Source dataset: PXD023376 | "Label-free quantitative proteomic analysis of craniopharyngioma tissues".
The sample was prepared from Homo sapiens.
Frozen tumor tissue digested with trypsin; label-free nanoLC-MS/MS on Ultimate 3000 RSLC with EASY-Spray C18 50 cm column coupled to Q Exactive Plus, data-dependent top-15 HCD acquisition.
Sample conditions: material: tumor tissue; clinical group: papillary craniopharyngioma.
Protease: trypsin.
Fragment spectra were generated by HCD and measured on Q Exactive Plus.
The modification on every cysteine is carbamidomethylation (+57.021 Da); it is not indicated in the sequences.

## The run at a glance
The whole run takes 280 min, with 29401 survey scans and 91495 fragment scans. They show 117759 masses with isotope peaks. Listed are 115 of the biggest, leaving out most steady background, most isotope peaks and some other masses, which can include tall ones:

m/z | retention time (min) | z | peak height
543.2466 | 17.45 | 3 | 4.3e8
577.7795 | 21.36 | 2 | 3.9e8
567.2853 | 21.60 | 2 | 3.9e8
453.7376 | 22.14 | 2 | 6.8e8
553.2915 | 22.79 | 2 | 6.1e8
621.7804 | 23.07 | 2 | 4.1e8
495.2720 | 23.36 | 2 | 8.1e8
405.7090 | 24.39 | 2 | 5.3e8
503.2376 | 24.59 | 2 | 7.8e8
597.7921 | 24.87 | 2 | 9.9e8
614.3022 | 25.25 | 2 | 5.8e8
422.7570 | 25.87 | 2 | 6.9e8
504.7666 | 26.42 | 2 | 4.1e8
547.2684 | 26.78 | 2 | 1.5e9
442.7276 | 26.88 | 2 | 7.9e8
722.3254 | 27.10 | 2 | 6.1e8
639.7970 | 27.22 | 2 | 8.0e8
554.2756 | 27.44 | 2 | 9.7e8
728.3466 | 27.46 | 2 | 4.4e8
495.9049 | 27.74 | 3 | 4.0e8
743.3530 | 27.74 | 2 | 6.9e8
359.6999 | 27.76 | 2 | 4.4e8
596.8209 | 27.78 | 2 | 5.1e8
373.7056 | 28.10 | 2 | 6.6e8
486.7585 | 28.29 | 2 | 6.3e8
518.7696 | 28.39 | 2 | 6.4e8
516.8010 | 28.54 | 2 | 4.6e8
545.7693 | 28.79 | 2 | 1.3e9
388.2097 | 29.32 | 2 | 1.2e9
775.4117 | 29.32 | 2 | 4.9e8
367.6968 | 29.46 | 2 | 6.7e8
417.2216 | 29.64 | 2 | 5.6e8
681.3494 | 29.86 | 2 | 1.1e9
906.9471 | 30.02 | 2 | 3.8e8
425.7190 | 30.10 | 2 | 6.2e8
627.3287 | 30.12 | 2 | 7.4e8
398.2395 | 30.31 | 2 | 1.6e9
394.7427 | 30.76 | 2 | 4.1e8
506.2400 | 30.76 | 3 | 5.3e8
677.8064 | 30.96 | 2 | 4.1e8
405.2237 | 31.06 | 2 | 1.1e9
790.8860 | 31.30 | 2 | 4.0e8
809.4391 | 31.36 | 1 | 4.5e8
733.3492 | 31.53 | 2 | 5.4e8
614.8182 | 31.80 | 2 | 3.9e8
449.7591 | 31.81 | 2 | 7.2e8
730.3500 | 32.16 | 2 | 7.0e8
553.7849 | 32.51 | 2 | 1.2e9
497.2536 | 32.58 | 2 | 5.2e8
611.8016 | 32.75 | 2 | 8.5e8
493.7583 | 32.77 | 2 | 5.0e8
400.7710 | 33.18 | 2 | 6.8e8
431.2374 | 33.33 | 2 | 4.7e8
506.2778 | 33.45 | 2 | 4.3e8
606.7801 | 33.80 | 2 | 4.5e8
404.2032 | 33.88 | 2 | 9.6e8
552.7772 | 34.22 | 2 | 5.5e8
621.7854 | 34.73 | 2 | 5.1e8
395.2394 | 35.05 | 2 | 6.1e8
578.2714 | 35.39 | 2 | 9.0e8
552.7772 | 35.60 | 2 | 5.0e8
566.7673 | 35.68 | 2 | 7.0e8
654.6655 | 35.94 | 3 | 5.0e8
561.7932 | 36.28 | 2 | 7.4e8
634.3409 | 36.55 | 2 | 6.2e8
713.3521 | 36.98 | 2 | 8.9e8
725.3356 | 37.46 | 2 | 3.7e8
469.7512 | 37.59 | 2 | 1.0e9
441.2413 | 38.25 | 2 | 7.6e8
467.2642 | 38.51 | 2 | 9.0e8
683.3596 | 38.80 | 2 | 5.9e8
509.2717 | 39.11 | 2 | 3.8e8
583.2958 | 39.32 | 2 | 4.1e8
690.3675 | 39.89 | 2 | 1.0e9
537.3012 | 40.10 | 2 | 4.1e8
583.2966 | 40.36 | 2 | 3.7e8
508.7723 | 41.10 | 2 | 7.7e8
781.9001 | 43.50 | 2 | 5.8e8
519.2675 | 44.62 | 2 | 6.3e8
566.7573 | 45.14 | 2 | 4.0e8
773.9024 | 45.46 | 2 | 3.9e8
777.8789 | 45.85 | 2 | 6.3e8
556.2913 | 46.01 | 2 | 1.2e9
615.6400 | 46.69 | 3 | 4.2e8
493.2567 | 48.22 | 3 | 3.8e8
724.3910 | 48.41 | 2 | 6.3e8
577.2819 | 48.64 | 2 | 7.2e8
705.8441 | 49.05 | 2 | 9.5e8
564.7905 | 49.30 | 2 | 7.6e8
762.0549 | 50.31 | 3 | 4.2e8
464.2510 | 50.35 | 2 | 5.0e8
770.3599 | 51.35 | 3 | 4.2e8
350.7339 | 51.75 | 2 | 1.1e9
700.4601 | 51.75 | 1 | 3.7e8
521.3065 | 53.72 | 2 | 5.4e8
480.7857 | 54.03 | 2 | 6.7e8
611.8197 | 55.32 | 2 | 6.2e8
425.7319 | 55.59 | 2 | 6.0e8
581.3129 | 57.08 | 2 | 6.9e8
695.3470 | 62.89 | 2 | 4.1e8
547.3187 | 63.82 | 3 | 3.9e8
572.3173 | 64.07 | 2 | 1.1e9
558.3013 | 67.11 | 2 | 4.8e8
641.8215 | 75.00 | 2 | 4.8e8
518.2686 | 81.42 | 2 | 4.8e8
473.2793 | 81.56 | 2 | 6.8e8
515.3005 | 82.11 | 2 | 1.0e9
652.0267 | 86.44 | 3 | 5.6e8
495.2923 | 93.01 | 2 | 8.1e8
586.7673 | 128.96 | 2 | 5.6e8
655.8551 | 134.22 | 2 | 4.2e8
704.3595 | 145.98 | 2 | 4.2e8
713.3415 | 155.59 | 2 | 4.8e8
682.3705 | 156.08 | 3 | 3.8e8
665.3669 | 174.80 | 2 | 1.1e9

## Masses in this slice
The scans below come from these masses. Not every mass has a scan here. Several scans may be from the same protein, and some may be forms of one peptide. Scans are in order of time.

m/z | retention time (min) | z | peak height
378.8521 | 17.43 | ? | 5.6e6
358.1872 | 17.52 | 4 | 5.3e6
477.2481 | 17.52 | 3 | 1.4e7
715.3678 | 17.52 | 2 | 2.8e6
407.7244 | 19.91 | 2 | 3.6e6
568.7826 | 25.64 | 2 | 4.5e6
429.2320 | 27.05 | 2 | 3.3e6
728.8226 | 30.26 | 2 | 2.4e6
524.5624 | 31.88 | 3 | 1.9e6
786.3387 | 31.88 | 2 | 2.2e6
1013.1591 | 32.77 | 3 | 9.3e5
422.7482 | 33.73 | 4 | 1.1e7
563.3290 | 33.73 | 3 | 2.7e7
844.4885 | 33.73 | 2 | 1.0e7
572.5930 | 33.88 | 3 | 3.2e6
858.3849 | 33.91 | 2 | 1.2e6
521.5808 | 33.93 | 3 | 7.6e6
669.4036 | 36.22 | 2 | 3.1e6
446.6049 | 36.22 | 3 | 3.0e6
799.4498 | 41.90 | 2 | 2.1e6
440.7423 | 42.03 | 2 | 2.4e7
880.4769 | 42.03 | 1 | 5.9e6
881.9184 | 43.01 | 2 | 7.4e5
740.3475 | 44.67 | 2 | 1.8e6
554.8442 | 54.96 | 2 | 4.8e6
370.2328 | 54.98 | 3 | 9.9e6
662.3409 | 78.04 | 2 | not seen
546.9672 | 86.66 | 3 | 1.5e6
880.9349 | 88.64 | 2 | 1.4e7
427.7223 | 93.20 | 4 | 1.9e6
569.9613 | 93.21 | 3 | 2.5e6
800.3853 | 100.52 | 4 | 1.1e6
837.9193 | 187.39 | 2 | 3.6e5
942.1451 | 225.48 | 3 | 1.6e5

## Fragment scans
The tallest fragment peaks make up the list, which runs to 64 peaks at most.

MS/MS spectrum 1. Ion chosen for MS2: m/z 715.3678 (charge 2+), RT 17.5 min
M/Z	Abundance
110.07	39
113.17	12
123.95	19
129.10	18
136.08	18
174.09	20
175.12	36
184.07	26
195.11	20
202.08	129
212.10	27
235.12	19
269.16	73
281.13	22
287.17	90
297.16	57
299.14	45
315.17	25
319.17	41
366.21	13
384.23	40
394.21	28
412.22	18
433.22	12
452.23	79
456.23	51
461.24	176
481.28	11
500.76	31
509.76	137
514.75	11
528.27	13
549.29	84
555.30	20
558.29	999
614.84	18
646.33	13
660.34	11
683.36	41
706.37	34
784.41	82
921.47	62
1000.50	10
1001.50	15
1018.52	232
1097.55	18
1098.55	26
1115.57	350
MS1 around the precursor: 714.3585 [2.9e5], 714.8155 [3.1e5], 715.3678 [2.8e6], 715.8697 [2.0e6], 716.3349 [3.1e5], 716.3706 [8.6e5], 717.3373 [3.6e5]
Ions assigned: y1 (175.12), y3 (319.17), y4 (456.23), y5 (555.30), y6 (683.36), y7 (784.41), y8 (921.47), y8^2+ (461.24), y9 (1018.52), y9^2+ (509.76), y10 (1115.57), y10^2+ (558.29), y11^2+ (614.84), b3 (202.08), b4 (315.17), b5 (412.22), b7 (646.33), y8-18^2+ (452.23), y9-18 (1000.50), y9-17 (1001.50), y9-18^2+ (500.76), y10-18 (1097.55), y10-17 (1098.55), y10-18^2+ (549.29), b3-18 (184.07), b4-18 (297.16), b5-18 (394.21), a3 (174.09), a4 (287.17), a5 (384.23), precursor-18^2+ (706.37), int(PP) (195.11), int(PH) (235.12), int(PPHT) (433.22), int(PPHTQV) (660.34), imm(H) (110.07)
Proposed peptide: GGSLPPHTQVHGSR [99%]

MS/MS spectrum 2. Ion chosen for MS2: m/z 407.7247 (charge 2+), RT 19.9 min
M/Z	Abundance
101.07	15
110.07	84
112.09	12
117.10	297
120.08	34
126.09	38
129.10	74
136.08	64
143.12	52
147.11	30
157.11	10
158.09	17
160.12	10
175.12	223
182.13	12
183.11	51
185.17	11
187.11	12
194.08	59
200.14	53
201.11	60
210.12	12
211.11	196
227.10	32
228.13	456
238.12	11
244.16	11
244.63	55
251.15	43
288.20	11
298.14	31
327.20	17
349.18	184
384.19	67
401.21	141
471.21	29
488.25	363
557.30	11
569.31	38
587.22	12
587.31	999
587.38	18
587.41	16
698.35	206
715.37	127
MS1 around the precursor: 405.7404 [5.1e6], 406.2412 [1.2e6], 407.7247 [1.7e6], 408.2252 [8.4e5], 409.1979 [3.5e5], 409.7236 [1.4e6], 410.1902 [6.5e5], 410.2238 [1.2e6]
Ions assigned: y1 (175.12), y3 (401.21), y4 (488.25), y4^2+ (244.63), y5 (587.31), y6 (715.37), b2 (228.13), b3 (327.20), y1-18 (157.11), y1-17 (158.09), y3-17 (384.19), y4-17 (471.21), y5-18 (569.31), y6-17 (698.35), y6-18^2+ (349.18), b2-18 (210.12), b2-17 (211.11), a2 (200.14), int(VS) (187.11), int(PE) (227.10), imm(Q) (101.07), imm(R-17) (112.09)
Proposed peptide: VQVSPER [99%]

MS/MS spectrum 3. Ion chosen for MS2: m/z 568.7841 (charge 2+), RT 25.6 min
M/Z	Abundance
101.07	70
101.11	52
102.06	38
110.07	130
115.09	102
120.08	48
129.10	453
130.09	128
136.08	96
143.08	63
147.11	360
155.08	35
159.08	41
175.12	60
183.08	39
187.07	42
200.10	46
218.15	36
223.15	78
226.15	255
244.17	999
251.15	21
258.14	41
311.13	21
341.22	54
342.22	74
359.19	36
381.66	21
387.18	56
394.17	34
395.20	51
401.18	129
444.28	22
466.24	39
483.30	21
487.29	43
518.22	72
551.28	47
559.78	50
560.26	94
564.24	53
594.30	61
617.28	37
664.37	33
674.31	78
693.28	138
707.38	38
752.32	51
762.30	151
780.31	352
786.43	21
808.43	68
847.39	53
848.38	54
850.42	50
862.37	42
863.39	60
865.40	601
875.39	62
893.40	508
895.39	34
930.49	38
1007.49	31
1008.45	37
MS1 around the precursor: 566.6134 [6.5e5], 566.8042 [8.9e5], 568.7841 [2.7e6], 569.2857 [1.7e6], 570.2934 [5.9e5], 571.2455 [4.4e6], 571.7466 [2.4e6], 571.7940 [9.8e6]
Ions assigned: y1 (147.11), y2 (244.17), y4 (444.28), b3 (401.18), b4 (564.24), b5 (693.28), b6 (780.31), b7 (893.40), y1-18 (129.10), y1-17 (130.09), y2-18 (226.15), b6-18 (762.30), b6-18^2+ (381.66), b7-18 (875.39), a6 (752.32), a7 (865.40), precursor-18^2+ (559.78), imm(K) (101.11), imm(E) (102.06), imm(Y) (136.08)
Proposed peptide: REDYESLPK [99%]

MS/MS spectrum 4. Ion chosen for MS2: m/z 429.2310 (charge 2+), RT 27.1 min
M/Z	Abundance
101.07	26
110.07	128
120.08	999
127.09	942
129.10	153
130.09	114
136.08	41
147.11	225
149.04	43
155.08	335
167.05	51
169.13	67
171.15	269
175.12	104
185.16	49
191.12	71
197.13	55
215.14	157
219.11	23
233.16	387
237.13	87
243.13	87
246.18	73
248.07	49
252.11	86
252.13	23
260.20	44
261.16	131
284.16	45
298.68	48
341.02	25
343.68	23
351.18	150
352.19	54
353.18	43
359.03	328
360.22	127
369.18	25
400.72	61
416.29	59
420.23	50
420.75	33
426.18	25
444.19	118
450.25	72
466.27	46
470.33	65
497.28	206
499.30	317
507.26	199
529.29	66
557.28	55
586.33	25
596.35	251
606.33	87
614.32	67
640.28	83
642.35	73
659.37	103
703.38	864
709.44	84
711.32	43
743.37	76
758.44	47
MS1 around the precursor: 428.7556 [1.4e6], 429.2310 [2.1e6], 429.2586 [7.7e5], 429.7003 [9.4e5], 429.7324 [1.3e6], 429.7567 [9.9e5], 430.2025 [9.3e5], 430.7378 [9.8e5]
Ions assigned: y1 (147.11), y2 (260.20), y3 (420.23), y4 (507.26), y5 (606.33), y6 (703.38), y6^2+ (352.19), y7^2+ (400.72), b2 (155.08), b3 (252.13), y1-18 (129.10), y1-17 (130.09), y6-17^2+ (343.68), a2 (127.09), int(PVSC) (444.19), int(PVSCI) (557.28)
Proposed peptide: GPPVSCIK [99%]
Apparently also in the isolation window: FLVHNVK/2 at m/z 428.76, with y2 (246.18), b2 (261.16), y3 (360.22), b4 (497.28), y5 (596.35), y6 (709.44)

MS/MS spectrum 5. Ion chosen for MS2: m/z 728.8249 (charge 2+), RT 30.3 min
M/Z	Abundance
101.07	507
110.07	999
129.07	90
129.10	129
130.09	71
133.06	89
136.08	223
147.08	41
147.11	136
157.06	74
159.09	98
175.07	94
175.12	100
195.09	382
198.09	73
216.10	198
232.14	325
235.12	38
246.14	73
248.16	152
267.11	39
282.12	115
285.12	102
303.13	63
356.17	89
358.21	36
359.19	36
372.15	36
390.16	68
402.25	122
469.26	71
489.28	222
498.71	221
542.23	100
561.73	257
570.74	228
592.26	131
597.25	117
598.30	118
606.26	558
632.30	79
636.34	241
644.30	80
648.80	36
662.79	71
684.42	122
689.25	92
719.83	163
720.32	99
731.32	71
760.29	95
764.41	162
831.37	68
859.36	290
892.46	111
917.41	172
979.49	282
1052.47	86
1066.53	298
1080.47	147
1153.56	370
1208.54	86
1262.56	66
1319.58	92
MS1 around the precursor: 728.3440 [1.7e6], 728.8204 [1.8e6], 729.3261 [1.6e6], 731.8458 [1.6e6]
Ions assigned: y1 (133.06), y2 (246.14), y6 (598.30), y12 (1262.56), y13 (1319.58), b2 (195.09), b3 (282.12), b6 (689.25), b7 (760.29), b8 (859.36), b9^2+ (498.71), b10^2+ (542.23), b11^2+ (570.74), b12^2+ (606.26), b13^2+ (662.79), b11-18^2+ (561.73), b12-18^2+ (597.25), precursor-17^2+ (720.32), int(GA-28) (101.07), int(GA) (129.07), int(SGA-18) (198.09), int(SGA) (216.10), imm(H) (110.07), imm(Y) (136.08)
Proposed peptide: HGSYEDAVHSGALN [99%]

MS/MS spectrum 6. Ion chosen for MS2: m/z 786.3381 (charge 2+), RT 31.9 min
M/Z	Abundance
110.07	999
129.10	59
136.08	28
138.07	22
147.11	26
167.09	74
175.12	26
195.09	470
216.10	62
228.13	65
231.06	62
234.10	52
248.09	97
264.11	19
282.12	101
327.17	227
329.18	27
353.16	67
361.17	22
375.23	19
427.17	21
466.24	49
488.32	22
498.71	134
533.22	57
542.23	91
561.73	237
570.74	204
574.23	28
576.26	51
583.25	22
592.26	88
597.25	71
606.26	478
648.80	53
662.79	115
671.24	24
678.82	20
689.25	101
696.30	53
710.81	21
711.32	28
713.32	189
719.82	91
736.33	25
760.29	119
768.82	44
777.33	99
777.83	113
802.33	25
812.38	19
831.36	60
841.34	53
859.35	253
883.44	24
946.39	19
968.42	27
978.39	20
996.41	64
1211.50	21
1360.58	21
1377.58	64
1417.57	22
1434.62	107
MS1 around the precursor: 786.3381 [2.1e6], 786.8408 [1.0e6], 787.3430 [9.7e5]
Relative to scan 5, this peptide measures about 115.03 Da heavier. Shared peaks include scan 5's b6, b7, b8, b9^2+, b10^2+, b11^2+, b12^2+ and b13^2+. Shifted by that mass: that scan's y1 to 248.09 (y2 here), y2 to 361.17 (y3 here), y6 to 713.32 (y7 here), y12 to 1377.58 (y13 here), y13 to 1434.62 (y14 here).
Ions assigned: y2 (248.09), y3 (361.17), y6 (576.26), y7 (713.32), y8 (812.38), y9 (883.44), y13 (1377.58), y14 (1434.62), b2 (195.09), b3 (282.12), b5 (574.23), b6 (689.25), b7 (760.29), b8 (859.35), b9 (996.41), b9^2+ (498.71), b10^2+ (542.23), b11^2+ (570.74), b12 (1211.50), b12^2+ (606.26), b13^2+ (662.79), b14^2+ (719.82), y2-17 (231.06), y7-17 (696.30), y13-17 (1360.58), y14-17 (1417.57), b3-18 (264.11), b4-18 (427.17), b6-18 (671.24), b8-18 (841.34), b9-18 (978.39), b10-18^2+ (533.22), b11-18^2+ (561.73), b12-18^2+ (597.25), b14-18^2+ (710.81), b14-17^2+ (711.32), a2 (167.09), a8 (831.36), a9 (968.42), precursor-18^2+ (777.33), precursor-17^2+ (777.83), int(SGA) (216.10), int(LN) (228.13), int(SGAL) (329.18), int(HSGA) (353.16), imm(H) (110.07), imm(Y) (136.08)
Proposed peptide: HGSYEDAVHSGALND [99%]

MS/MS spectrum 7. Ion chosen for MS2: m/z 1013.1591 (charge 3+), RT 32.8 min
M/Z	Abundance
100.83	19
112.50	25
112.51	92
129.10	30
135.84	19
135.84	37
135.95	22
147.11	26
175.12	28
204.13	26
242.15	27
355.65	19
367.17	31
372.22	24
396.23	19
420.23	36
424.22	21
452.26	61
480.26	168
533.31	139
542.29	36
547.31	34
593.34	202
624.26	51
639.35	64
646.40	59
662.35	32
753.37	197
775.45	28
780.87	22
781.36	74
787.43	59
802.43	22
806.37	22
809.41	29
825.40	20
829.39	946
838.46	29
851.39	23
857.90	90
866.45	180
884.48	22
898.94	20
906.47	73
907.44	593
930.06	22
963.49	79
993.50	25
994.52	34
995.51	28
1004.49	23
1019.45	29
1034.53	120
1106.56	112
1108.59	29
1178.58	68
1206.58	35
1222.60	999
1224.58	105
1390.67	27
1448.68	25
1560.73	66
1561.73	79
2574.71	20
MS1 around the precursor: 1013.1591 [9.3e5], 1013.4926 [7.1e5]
Ions assigned: none made
Proposed peptide: no reliable match

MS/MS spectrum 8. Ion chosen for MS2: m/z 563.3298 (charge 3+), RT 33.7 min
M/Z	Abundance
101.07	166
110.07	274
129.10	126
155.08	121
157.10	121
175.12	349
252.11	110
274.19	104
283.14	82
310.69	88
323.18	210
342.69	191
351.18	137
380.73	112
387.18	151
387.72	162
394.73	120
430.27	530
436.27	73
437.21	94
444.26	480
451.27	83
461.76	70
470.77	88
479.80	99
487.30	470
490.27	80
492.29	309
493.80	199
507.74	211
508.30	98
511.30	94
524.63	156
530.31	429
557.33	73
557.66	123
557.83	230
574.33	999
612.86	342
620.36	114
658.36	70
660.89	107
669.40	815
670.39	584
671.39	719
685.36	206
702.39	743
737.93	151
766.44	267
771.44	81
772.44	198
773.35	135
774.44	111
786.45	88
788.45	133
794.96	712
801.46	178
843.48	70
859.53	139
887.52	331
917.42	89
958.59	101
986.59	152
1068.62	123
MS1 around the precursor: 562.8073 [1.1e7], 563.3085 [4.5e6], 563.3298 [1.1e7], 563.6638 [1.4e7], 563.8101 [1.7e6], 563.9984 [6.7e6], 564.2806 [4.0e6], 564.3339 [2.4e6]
Ions assigned: y1 (175.12), y2 (274.19), y5 (487.30), y6 (574.33), y7 (702.39), y8 (801.46), y11 (1068.62), y12^2+ (612.86), y13^2+ (669.40), y14^2+ (737.93), y14^3+ (492.29), y15^2+ (766.44), y15^3+ (511.30), y16^2+ (794.96), y16^3+ (530.31), b2 (157.10), b4 (351.18), b6 (620.36), b6^2+ (310.69), b8 (774.44), b8^2+ (387.72), b9 (887.52), b9^2+ (444.26), b10 (986.59), b10^2+ (493.80), b11^2+ (557.83), b14^2+ (658.36), y7-17 (685.36), y7-18^2+ (342.69), y13-17^2+ (660.89), y16-17^2+ (786.45), a2 (129.10), a4 (323.18), a9 (859.53), a10 (958.59), precursor-18^3+ (557.33), precursor-17^3+ (557.66), int(PG) (155.08), int(GGH) (252.11), imm(Q) (101.07), imm(H) (110.07)
Proposed peptide: VGGHLRPGIVQSGGVVR [99%]

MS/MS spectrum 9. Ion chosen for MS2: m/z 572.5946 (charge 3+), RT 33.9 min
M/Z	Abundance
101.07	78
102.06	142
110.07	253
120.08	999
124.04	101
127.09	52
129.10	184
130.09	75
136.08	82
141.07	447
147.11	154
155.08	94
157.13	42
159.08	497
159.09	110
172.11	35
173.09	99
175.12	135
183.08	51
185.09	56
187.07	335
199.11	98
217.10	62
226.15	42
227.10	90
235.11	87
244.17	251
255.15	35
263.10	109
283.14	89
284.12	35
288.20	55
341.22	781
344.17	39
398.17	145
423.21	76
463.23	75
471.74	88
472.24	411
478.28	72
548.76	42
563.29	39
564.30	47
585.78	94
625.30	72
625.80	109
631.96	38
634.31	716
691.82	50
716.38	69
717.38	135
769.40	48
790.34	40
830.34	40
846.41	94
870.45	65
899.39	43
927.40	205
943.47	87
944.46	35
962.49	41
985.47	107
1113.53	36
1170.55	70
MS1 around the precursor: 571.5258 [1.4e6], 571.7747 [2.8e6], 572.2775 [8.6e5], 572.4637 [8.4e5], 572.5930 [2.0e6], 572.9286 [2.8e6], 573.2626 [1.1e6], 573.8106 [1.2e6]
Ions assigned: y1 (147.11), y2 (244.17), y3 (341.22), y4 (478.28), y6 (769.40), y7 (870.45), y8 (985.47), y9 (1113.53), y10 (1170.55), y10^2+ (585.78), y11^2+ (634.31), y12^2+ (691.82), b2 (187.07), y1-18 (129.10), y1-17 (130.09), y2-18 (226.15), y9-17^2+ (548.76), y11-18^2+ (625.30), y11-17^2+ (625.80), a2 (159.08), int(PG-28) (127.09), int(PG) (155.08), int(FD-28) (235.11), int(FD) (263.10), int(PGQ) (283.14), int(DPGQ) (398.17), imm(Q) (101.07), imm(E) (102.06), imm(H) (110.07), imm(F) (120.08), imm(Y) (136.08)
Proposed peptide: GEFDPGQDTYQHPPK [99%]

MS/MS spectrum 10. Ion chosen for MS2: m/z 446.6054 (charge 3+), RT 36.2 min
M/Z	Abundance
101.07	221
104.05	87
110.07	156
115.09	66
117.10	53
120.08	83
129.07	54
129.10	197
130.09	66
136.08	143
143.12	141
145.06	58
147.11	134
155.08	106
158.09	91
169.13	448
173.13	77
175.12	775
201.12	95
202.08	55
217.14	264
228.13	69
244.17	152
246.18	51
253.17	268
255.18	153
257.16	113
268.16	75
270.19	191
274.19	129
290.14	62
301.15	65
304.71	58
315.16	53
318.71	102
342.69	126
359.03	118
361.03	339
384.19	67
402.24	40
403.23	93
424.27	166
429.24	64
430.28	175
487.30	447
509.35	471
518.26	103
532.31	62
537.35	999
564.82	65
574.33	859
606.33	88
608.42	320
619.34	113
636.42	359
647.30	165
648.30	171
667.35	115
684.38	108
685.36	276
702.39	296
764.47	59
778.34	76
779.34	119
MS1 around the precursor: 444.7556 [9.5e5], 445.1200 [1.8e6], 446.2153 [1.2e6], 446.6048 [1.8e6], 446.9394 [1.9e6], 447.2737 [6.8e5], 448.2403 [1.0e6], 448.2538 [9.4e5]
Against scan 8, this peptide measures about 350.17 Da lighter. Shared peaks include scan 8's y1, y2, y5, y6 and y7. Shifted by that mass, divided by the ion's charge: that scan's b6 to 270.19 (b2 here), b8 to 424.27 (b4 here), b9 to 537.35 (b5 here), b10 to 636.42 (b6 here), b10^2+ to 318.71 (b6^2+ here).
Ions assigned: y1 (175.12), y2 (274.19), y4 (430.28), y5 (487.30), y6 (574.33), y7 (702.39), b2 (270.19), b4 (424.27), b5 (537.35), b6 (636.42), b6^2+ (318.71), b7 (764.47), y1-17 (158.09), y2-17 (257.16), y7-18 (684.38), y7-17 (685.36), y7-18^2+ (342.69), b2-17 (253.17), a5 (509.35), a6 (608.42), int(SG) (145.06), int(PG) (155.08), int(SGG) (202.08), int(VQ) (228.13), int(PGI) (268.16), int(SGGV) (301.15), int(VQS) (315.16), imm(Q) (101.07)
Proposed peptide: LRPGIVQSGGVVR [99%]

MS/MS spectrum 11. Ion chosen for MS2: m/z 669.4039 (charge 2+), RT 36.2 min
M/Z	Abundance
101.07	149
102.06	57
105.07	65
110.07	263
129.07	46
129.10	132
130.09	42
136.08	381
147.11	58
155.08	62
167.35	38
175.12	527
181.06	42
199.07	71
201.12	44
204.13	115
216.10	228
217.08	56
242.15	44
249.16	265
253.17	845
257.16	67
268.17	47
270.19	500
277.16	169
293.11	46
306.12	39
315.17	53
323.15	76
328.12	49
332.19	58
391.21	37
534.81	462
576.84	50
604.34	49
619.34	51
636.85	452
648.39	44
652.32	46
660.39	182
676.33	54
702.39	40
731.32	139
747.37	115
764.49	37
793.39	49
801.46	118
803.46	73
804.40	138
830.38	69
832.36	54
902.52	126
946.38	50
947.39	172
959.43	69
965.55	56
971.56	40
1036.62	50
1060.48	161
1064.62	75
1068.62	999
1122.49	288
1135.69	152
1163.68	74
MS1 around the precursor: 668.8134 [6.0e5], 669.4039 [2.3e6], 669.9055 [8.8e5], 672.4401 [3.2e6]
The same neutral mass as scan 10, in a different charge state and at about the same time. Recurring here: scan 10's b2, b7, y1 and y7.
Ions assigned: y1 (175.12), y7 (702.39), y8 (801.46), y10 (971.56), y11 (1068.62), y11^2+ (534.81), b2 (270.19), b7 (764.49), b10 (965.55), b11 (1064.62), b12 (1163.68), y2-17 (257.16), y12-17^2+ (604.34), b2-17 (253.17), a11 (1036.62), precursor-18^2+ (660.39), int(PG) (155.08), int(QS) (216.10), int(PGI) (268.17), int(VQS) (315.17), imm(Q) (101.07)
Proposed peptide: LRPGIVQSGGVVR [99%]

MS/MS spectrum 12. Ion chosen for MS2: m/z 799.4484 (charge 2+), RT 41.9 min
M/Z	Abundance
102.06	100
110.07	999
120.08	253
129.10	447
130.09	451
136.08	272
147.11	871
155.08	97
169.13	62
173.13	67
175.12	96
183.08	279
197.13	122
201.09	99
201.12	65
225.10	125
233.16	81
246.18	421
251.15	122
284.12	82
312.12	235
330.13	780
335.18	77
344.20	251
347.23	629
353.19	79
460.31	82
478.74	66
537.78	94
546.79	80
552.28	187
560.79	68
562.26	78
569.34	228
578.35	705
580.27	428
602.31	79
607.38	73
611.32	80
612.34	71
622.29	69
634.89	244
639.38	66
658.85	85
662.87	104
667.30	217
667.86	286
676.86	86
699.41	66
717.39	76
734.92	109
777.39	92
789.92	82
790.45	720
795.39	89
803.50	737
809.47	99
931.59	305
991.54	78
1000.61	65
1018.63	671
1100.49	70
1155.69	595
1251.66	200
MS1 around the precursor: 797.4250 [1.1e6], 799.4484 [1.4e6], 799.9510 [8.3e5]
Ions assigned: y1 (147.11), y2 (246.18), y3 (347.23), y4 (460.31), y5 (607.38), y7 (803.50), y8 (931.59), y9 (1018.63), y10 (1155.69), y10^2+ (578.35), y11^2+ (634.89), y12^2+ (699.41), y13^2+ (734.92), b2 (201.09), b3 (330.13), b5 (580.27), b6 (667.30), b7 (795.39), b11 (1251.66), b12^2+ (676.86), y1-18 (129.10), y1-17 (130.09), y9-18 (1000.61), y10-18^2+ (569.34), b2-18 (183.08), b3-18 (312.12), b5-18 (562.26), b7-18 (777.39), b10-18^2+ (560.79), b12-18^2+ (667.86), b13-18^2+ (717.39), a1 (102.06), a5 (552.28), precursor-18^2+ (790.45), int(PV-28) (169.13), int(TV-28) (173.13), int(PV) (197.13), int(TV) (201.12), int(HS) (225.10), int(IH) (251.15), int(HSK-18) (335.18), int(PVF) (344.20), int(HSK) (353.19), imm(H) (110.07), imm(F) (120.08)
Proposed peptide: EAEIHSKPVFITVK [99%]

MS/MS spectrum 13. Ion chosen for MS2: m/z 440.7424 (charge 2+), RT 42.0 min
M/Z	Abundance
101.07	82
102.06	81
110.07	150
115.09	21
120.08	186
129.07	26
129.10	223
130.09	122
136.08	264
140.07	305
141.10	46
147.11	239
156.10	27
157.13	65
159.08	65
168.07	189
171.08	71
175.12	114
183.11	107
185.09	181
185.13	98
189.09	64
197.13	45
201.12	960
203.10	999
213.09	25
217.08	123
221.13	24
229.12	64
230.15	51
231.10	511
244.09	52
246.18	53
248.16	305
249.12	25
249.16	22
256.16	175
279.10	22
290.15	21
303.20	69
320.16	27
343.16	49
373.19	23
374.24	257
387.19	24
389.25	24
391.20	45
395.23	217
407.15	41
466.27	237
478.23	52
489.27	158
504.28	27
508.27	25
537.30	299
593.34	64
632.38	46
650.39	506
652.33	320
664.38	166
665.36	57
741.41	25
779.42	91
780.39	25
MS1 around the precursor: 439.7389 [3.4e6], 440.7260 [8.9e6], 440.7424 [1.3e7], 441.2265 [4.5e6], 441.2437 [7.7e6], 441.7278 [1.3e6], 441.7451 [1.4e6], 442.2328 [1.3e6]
Ions assigned: y1 (147.11), y4 (537.30), y5 (650.39), b2 (231.10), y1-18 (129.10), y1-17 (130.09), b2-18 (213.09), a2 (203.10), int(IYN) (391.20), int(IIYN) (504.28), imm(E) (102.06), imm(Y) (136.08)
Proposed peptide: TEIIYNK [90%]

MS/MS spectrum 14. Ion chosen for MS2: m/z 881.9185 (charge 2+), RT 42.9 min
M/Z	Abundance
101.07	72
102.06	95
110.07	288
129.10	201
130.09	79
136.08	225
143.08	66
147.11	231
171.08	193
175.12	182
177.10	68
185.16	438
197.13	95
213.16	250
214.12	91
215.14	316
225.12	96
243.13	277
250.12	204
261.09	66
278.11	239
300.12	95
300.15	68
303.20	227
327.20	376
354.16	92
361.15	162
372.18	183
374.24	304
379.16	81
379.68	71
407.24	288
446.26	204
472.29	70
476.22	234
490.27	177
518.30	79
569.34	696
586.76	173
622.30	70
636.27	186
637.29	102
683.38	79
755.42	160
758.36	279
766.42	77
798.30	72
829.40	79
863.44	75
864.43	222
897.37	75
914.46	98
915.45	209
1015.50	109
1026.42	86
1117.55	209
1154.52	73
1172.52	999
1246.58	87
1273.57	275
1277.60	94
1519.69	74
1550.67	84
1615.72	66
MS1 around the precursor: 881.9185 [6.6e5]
Ions assigned: y1 (147.11), y7 (829.40), y11 (1273.57), y11^2+ (637.29), y13 (1550.67), b2 (213.16), b3 (327.20), b4 (490.27), b10 (1172.52), b10^2+ (586.76), y1-18 (129.10), y1-17 (130.09), b10-18 (1154.52), a2 (185.16), int(NYT-18) (361.15), int(NYT) (379.16), imm(E) (102.06), imm(H) (110.07), imm(Y) (136.08)
Proposed peptide: IVNYTPDMTHSEVEK [90%]
Apparently also in the isolation window: LEGSEETTCANPPSLR/2 at m/z 880.91, with y1 (175.12), b2 (243.13), b3 (300.15), y4 (472.29), y5 (569.34), y6 (683.38), y9 (1015.50)

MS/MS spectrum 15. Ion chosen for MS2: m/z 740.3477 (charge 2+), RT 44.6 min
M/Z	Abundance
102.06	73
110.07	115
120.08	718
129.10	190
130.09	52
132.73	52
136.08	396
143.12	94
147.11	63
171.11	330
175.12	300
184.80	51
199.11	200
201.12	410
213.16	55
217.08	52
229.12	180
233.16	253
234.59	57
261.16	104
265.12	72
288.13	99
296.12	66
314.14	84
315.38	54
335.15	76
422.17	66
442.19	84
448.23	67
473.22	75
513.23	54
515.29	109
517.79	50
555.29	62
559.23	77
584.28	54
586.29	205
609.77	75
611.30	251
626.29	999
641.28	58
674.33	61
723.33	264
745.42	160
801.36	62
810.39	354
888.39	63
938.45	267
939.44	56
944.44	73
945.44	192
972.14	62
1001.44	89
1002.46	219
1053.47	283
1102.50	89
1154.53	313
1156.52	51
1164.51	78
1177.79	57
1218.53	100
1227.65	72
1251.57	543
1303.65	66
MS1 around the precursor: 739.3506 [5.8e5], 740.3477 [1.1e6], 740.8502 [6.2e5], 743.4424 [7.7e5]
Ions assigned: y1 (175.12), y2 (335.15), y3 (448.23), y4 (611.30), y6 (810.39), y7 (938.45), y8 (1053.47), y9 (1154.53), y10 (1251.57), y10^2+ (626.29), b2 (229.12), b7-18 (723.33), a2 (201.12), int(PT-28) (171.11), int(PT) (199.11), int(TD) (217.08), int(PTD-18) (296.12), int(PTD) (314.14), int(PTDQ) (442.19), int(PTDQA) (513.23), imm(E) (102.06), imm(Y) (136.08)
Proposed peptide: VEPTDQAQYLCR [99%]

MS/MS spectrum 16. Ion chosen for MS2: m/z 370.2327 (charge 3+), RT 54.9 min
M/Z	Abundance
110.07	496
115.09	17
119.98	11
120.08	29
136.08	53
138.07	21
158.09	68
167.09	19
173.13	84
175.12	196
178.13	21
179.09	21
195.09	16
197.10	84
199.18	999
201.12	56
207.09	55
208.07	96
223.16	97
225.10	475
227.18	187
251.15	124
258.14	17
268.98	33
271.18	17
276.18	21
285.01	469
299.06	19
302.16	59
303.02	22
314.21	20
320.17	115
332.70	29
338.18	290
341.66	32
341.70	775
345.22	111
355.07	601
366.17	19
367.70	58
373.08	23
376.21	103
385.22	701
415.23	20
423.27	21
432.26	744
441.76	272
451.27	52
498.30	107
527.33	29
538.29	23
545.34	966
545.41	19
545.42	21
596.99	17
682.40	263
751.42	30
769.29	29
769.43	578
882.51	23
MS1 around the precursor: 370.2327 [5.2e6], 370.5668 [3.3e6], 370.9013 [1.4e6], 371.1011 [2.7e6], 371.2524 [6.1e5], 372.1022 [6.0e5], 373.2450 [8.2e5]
Ions assigned: y1 (175.12), y3 (345.22), y4 (432.26), y5 (545.34), y6 (682.40), y6^2+ (341.70), y7 (769.43), y7^2+ (385.22), y8 (882.51), y8^2+ (441.76), y9^2+ (498.30), b2 (227.18), y1-17 (158.09), y2-17 (271.18), y4-17 (415.23), y5-18 (527.33), y6-18^2+ (332.70), y7-18 (751.42), y7-18^2+ (376.21), a2 (199.18), int(IS-28) (173.13), int(SH-28) (197.10), int(IS) (201.12), int(SH-18) (207.09), int(HL-28) (223.16), int(SH) (225.10), int(HL) (251.15), int(LSG) (258.14), int(LIS) (314.21), int(ISH-18) (320.17), int(ISH) (338.18), int(LISH) (451.27), imm(H) (110.07)
Proposed peptide: LLISHLSGIR [99%]

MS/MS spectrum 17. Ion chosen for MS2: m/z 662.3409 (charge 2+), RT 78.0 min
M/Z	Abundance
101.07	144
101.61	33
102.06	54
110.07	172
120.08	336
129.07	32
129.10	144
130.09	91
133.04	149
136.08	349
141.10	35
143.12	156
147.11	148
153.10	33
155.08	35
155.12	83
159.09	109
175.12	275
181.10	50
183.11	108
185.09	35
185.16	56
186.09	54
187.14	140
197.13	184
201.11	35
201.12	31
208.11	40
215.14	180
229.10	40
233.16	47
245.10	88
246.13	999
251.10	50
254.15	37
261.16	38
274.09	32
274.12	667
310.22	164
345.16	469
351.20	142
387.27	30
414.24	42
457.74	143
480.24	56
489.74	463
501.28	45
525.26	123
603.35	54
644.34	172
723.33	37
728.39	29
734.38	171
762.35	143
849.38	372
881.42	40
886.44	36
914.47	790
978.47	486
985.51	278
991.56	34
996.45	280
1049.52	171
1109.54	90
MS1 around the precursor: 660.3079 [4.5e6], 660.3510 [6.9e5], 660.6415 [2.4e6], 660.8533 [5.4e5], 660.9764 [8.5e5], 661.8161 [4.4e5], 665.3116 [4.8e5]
Ions assigned: y1 (175.12), y4 (414.24), y5 (501.28), y7 (762.35), y8 (849.38), y9 (996.45), y10 (1109.54), b2 (215.14), b2-18 (197.13), b3-18 (310.22), a2 (187.14), imm(F) (120.08), imm(C(cam)) (133.04)
Proposed peptide: LTLFSTCSPAAR [99%]

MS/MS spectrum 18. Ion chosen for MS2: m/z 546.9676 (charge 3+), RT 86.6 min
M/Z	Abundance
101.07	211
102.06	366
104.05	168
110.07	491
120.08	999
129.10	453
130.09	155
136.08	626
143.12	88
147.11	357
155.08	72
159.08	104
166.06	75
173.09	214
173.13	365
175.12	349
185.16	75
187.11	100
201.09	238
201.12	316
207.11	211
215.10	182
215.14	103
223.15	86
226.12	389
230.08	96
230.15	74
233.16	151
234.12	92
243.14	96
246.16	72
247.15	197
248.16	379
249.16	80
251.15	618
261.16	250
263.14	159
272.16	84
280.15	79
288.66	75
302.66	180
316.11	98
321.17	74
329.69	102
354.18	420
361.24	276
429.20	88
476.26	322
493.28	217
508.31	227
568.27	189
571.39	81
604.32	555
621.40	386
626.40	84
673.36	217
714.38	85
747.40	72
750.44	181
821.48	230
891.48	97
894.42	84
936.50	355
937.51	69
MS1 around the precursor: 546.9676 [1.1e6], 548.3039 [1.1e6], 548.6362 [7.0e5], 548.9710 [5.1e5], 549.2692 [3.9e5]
Ions assigned: y1 (147.11), y2 (248.16), y3 (361.24), y4 (508.31), y5 (621.40), y6 (750.44), y7 (821.48), y8 (936.50), b2 (251.15), b4 (476.26), b5 (604.32), b5^2+ (302.66), y1-18 (129.10), y1-17 (130.09), y2-18 (230.15), a2 (223.15), int(AE-28) (173.09), int(VD-28) (187.11), int(AE) (201.09), int(VD) (215.10), int(LT) (215.14), int(PQ) (226.12), int(LF-28) (233.16), int(LF) (261.16), int(DAE) (316.11), int(PQQ) (354.18), int(DAEL) (429.20), int(PQQVD) (568.27), imm(Q) (101.07), imm(E) (102.06), imm(H) (110.07), imm(F) (120.08)
Proposed peptide: LHPQQVDAELFLTK [99%]

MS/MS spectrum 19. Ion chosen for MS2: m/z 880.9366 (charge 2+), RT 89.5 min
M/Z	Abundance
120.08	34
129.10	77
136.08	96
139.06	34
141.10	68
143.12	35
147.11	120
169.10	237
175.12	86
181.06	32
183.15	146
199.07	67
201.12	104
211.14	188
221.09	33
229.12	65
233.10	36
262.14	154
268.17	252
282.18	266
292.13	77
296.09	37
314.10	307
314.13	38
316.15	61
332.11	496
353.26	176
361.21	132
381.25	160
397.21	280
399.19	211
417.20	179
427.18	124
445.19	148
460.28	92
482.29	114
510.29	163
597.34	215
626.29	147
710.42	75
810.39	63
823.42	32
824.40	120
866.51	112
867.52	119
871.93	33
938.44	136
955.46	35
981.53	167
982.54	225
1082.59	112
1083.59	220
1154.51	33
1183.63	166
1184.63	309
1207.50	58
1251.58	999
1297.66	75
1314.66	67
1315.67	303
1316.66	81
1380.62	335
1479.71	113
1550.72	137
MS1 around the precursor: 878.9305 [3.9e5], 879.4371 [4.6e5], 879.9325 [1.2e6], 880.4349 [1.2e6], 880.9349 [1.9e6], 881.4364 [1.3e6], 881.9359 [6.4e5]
Compared with scan 15, this peptide measures about 281.18 Da heavier. Shared peaks include that scan's y1, y6, y7, y9, y10 and y10^2+. Shifted by that mass: scan 15's b2 to 510.29 (b5 here).
Ions assigned: y1 (175.12), y6 (810.39), y7 (938.44), y9 (1154.51), y10 (1251.58), y10^2+ (626.29), y11 (1380.62), y12 (1479.71), y13 (1550.72), y14^2+ (824.40), b2 (211.14), b3 (282.18), b4 (381.25), b5 (510.29), b8 (823.42), a2 (183.15), a4 (353.26), a5 (482.29), precursor-18^2+ (871.93), int(PAV) (268.17), int(PAVE) (397.21), imm(Y) (136.08)
Proposed peptide: LPAVEPTDQAQYLCR [99%]

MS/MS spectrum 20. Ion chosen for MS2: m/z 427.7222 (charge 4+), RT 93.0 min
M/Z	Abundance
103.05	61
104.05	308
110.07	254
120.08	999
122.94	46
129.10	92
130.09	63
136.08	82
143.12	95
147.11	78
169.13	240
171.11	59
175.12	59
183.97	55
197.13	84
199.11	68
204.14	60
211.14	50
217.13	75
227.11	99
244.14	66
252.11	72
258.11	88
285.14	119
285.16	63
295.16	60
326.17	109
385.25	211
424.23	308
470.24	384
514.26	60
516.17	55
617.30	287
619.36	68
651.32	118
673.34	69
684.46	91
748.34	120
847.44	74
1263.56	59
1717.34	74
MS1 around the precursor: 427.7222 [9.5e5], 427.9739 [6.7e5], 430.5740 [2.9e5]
Ions assigned: y1 (147.11), y2 (204.14), y4 (514.26), y5 (651.32), y5^2+ (326.17), y7 (847.44), y7^2+ (424.23), b2 (244.14), b4 (470.24), b5 (617.30), b6 (748.34), y1-18 (129.10), y1-17 (130.09), b2-17 (227.11), int(PV-28) (169.13), int(PV) (197.13), int(LP) (211.14), int(HF) (285.14), imm(M) (104.05), imm(H) (110.07), imm(F) (120.08), imm(Y) (136.08)
Proposed peptide: SRPEFMLPVHFYGK [99%]

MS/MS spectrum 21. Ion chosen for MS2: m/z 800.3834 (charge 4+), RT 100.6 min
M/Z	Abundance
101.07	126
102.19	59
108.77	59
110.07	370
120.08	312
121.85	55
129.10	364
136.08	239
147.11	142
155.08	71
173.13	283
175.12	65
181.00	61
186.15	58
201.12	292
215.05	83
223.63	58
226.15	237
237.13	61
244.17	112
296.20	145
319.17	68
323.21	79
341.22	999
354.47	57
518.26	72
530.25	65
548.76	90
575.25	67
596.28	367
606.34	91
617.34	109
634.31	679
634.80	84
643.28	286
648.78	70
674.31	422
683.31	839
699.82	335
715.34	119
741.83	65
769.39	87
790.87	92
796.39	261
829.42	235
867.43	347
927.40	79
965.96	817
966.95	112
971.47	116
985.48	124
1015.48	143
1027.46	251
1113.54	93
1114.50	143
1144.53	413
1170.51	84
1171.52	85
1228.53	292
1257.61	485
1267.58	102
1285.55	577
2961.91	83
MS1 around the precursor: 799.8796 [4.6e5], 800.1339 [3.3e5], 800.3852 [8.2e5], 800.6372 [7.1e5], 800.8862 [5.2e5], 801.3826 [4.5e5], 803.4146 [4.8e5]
Ions assigned: y1 (147.11), y2 (244.17), y3 (341.22), y5 (606.34), y6 (769.39), y8 (985.48), y9 (1113.54), y11^2+ (634.31), b5 (617.34), b7 (829.42), b9 (1015.48), b10 (1144.53), b11 (1257.61), b17^2+ (965.96), y1-18 (129.10), y2-18 (226.15), y3-18 (323.21), y9-17^2+ (548.76), y12-17^2+ (683.31), int(PG) (155.08), int(PKGEFD) (674.31), imm(Q) (101.07), imm(H) (110.07), imm(F) (120.08), imm(Y) (136.08)
Proposed peptide: FRLEAPDADELPKGEFDPGQDTYQHPPK with an M+1 precursor [90%]

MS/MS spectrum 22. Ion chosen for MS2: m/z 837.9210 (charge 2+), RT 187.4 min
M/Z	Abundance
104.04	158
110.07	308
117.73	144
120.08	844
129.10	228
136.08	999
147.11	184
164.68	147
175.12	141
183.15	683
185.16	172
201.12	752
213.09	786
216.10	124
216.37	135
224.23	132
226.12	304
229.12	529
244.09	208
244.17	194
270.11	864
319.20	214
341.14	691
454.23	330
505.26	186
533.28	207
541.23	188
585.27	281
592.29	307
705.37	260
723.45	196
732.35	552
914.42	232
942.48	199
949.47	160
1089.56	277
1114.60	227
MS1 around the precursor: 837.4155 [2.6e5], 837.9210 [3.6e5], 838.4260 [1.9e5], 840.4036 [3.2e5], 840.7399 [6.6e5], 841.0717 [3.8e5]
Ions assigned: y1 (147.11), y9 (1089.56), b2 (213.09), b3 (270.11), b4 (341.14), b5 (454.23), b6 (585.27), b7 (732.35), b9 (942.48), y1-18 (129.10), int(PGA) (226.12), imm(F) (120.08), imm(Y) (136.08)
Proposed peptide: DPGALMFPIYTYTGK with an M+1 precursor [99%]

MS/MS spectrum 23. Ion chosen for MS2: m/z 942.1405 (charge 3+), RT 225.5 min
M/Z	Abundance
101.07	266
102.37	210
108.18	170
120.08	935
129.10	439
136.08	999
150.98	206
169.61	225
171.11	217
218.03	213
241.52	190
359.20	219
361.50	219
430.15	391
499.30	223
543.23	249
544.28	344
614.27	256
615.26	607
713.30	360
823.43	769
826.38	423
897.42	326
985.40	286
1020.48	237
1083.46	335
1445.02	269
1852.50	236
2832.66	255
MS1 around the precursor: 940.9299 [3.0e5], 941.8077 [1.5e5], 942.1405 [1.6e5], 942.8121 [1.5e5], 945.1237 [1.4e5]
Ions assigned: none made
Proposed peptide: no peptide assigned

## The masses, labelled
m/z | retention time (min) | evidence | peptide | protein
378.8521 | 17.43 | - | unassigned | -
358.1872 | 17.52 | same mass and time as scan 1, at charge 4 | GGSLPPHTQVHGSR | HSPG2
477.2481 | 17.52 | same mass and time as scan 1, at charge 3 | GGSLPPHTQVHGSR | HSPG2
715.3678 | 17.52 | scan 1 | GGSLPPHTQVHGSR | HSPG2
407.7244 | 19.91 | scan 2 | VQVSPER | HSPG2
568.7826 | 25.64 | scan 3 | REDYESLPK | SAMHD1
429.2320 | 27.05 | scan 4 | GPPVSCIK | LTF
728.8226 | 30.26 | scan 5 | HGSYEDAVHSGALN | TCP1
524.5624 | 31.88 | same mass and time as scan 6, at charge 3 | HGSYEDAVHSGALND | TCP1
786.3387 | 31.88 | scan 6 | HGSYEDAVHSGALND | TCP1
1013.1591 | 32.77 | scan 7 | unassigned | -
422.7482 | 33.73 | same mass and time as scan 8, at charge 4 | VGGHLRPGIVQSGGVVR | HSPG2
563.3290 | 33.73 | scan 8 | VGGHLRPGIVQSGGVVR | HSPG2
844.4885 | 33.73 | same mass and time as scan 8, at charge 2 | VGGHLRPGIVQSGGVVR | HSPG2
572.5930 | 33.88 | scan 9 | GEFDPGQDTYQHPPK | ACO2
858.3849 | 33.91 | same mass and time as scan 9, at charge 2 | GEFDPGQDTYQHPPK | ACO2
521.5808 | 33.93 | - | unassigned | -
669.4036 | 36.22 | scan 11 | LRPGIVQSGGVVR | HSPG2
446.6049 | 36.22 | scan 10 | LRPGIVQSGGVVR | HSPG2
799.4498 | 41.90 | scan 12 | EAEIHSKPVFITVK | PTGFRN
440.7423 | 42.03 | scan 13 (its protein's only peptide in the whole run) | TEIIYNK | PDE8A (rests on one peptide)
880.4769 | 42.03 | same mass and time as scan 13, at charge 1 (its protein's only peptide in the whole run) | TEIIYNK | PDE8A (rests on one peptide)
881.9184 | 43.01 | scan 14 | IVNYTPDMTHSEVEK | MMP13
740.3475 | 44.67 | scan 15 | VEPTDQAQYLCR | HSPG2
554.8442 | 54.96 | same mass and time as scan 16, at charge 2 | LLISHLSGIR | LACTB
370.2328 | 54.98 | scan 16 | LLISHLSGIR | LACTB
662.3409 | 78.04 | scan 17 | LTLFSTCSPAAR | TMC4
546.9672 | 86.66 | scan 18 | LHPQQVDAELFLTK | MMP13
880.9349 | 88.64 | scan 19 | LPAVEPTDQAQYLCR | HSPG2
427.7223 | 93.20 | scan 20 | SRPEFMLPVHFYGK | PYGL
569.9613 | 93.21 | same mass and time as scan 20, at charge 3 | SRPEFMLPVHFYGK | PYGL
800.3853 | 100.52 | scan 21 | FRLEAPDADELPKGEFDPGQDTYQHPPK with an M+1 precursor | ACO2
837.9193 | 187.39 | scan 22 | DPGALMFPIYTYTGK with an M+1 precursor | MMP13
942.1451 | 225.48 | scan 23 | unassigned | -

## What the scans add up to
- Scans 1, 2, 8, 10, 11, 15 and 19: 6 peptides of Basement membrane-specific heparan sulfate proteoglycan core protein (HSPG2, P98160). These scans cover residues 1920-1934, 1958-1964, 2088-2101 and 3525-3541 of its 4391 residues.
- Scans 5 and 6: 2 peptides of T-complex protein 1 subunit alpha (TCP1, P17987). These scans cover residues 542-556 of its 556 residues.
- Scans 9 and 21: 2 peptides of Aconitate hydratase, mitochondrial (ACO2, Q99798). These scans cover residues 522-549 of its 780 residues.
- Scans 14, 18 and 22: 3 peptides of Collagenase 3 (MMP13, P45452). These scans cover residues 122-136, 235-249 and 311-324 of its 471 residues.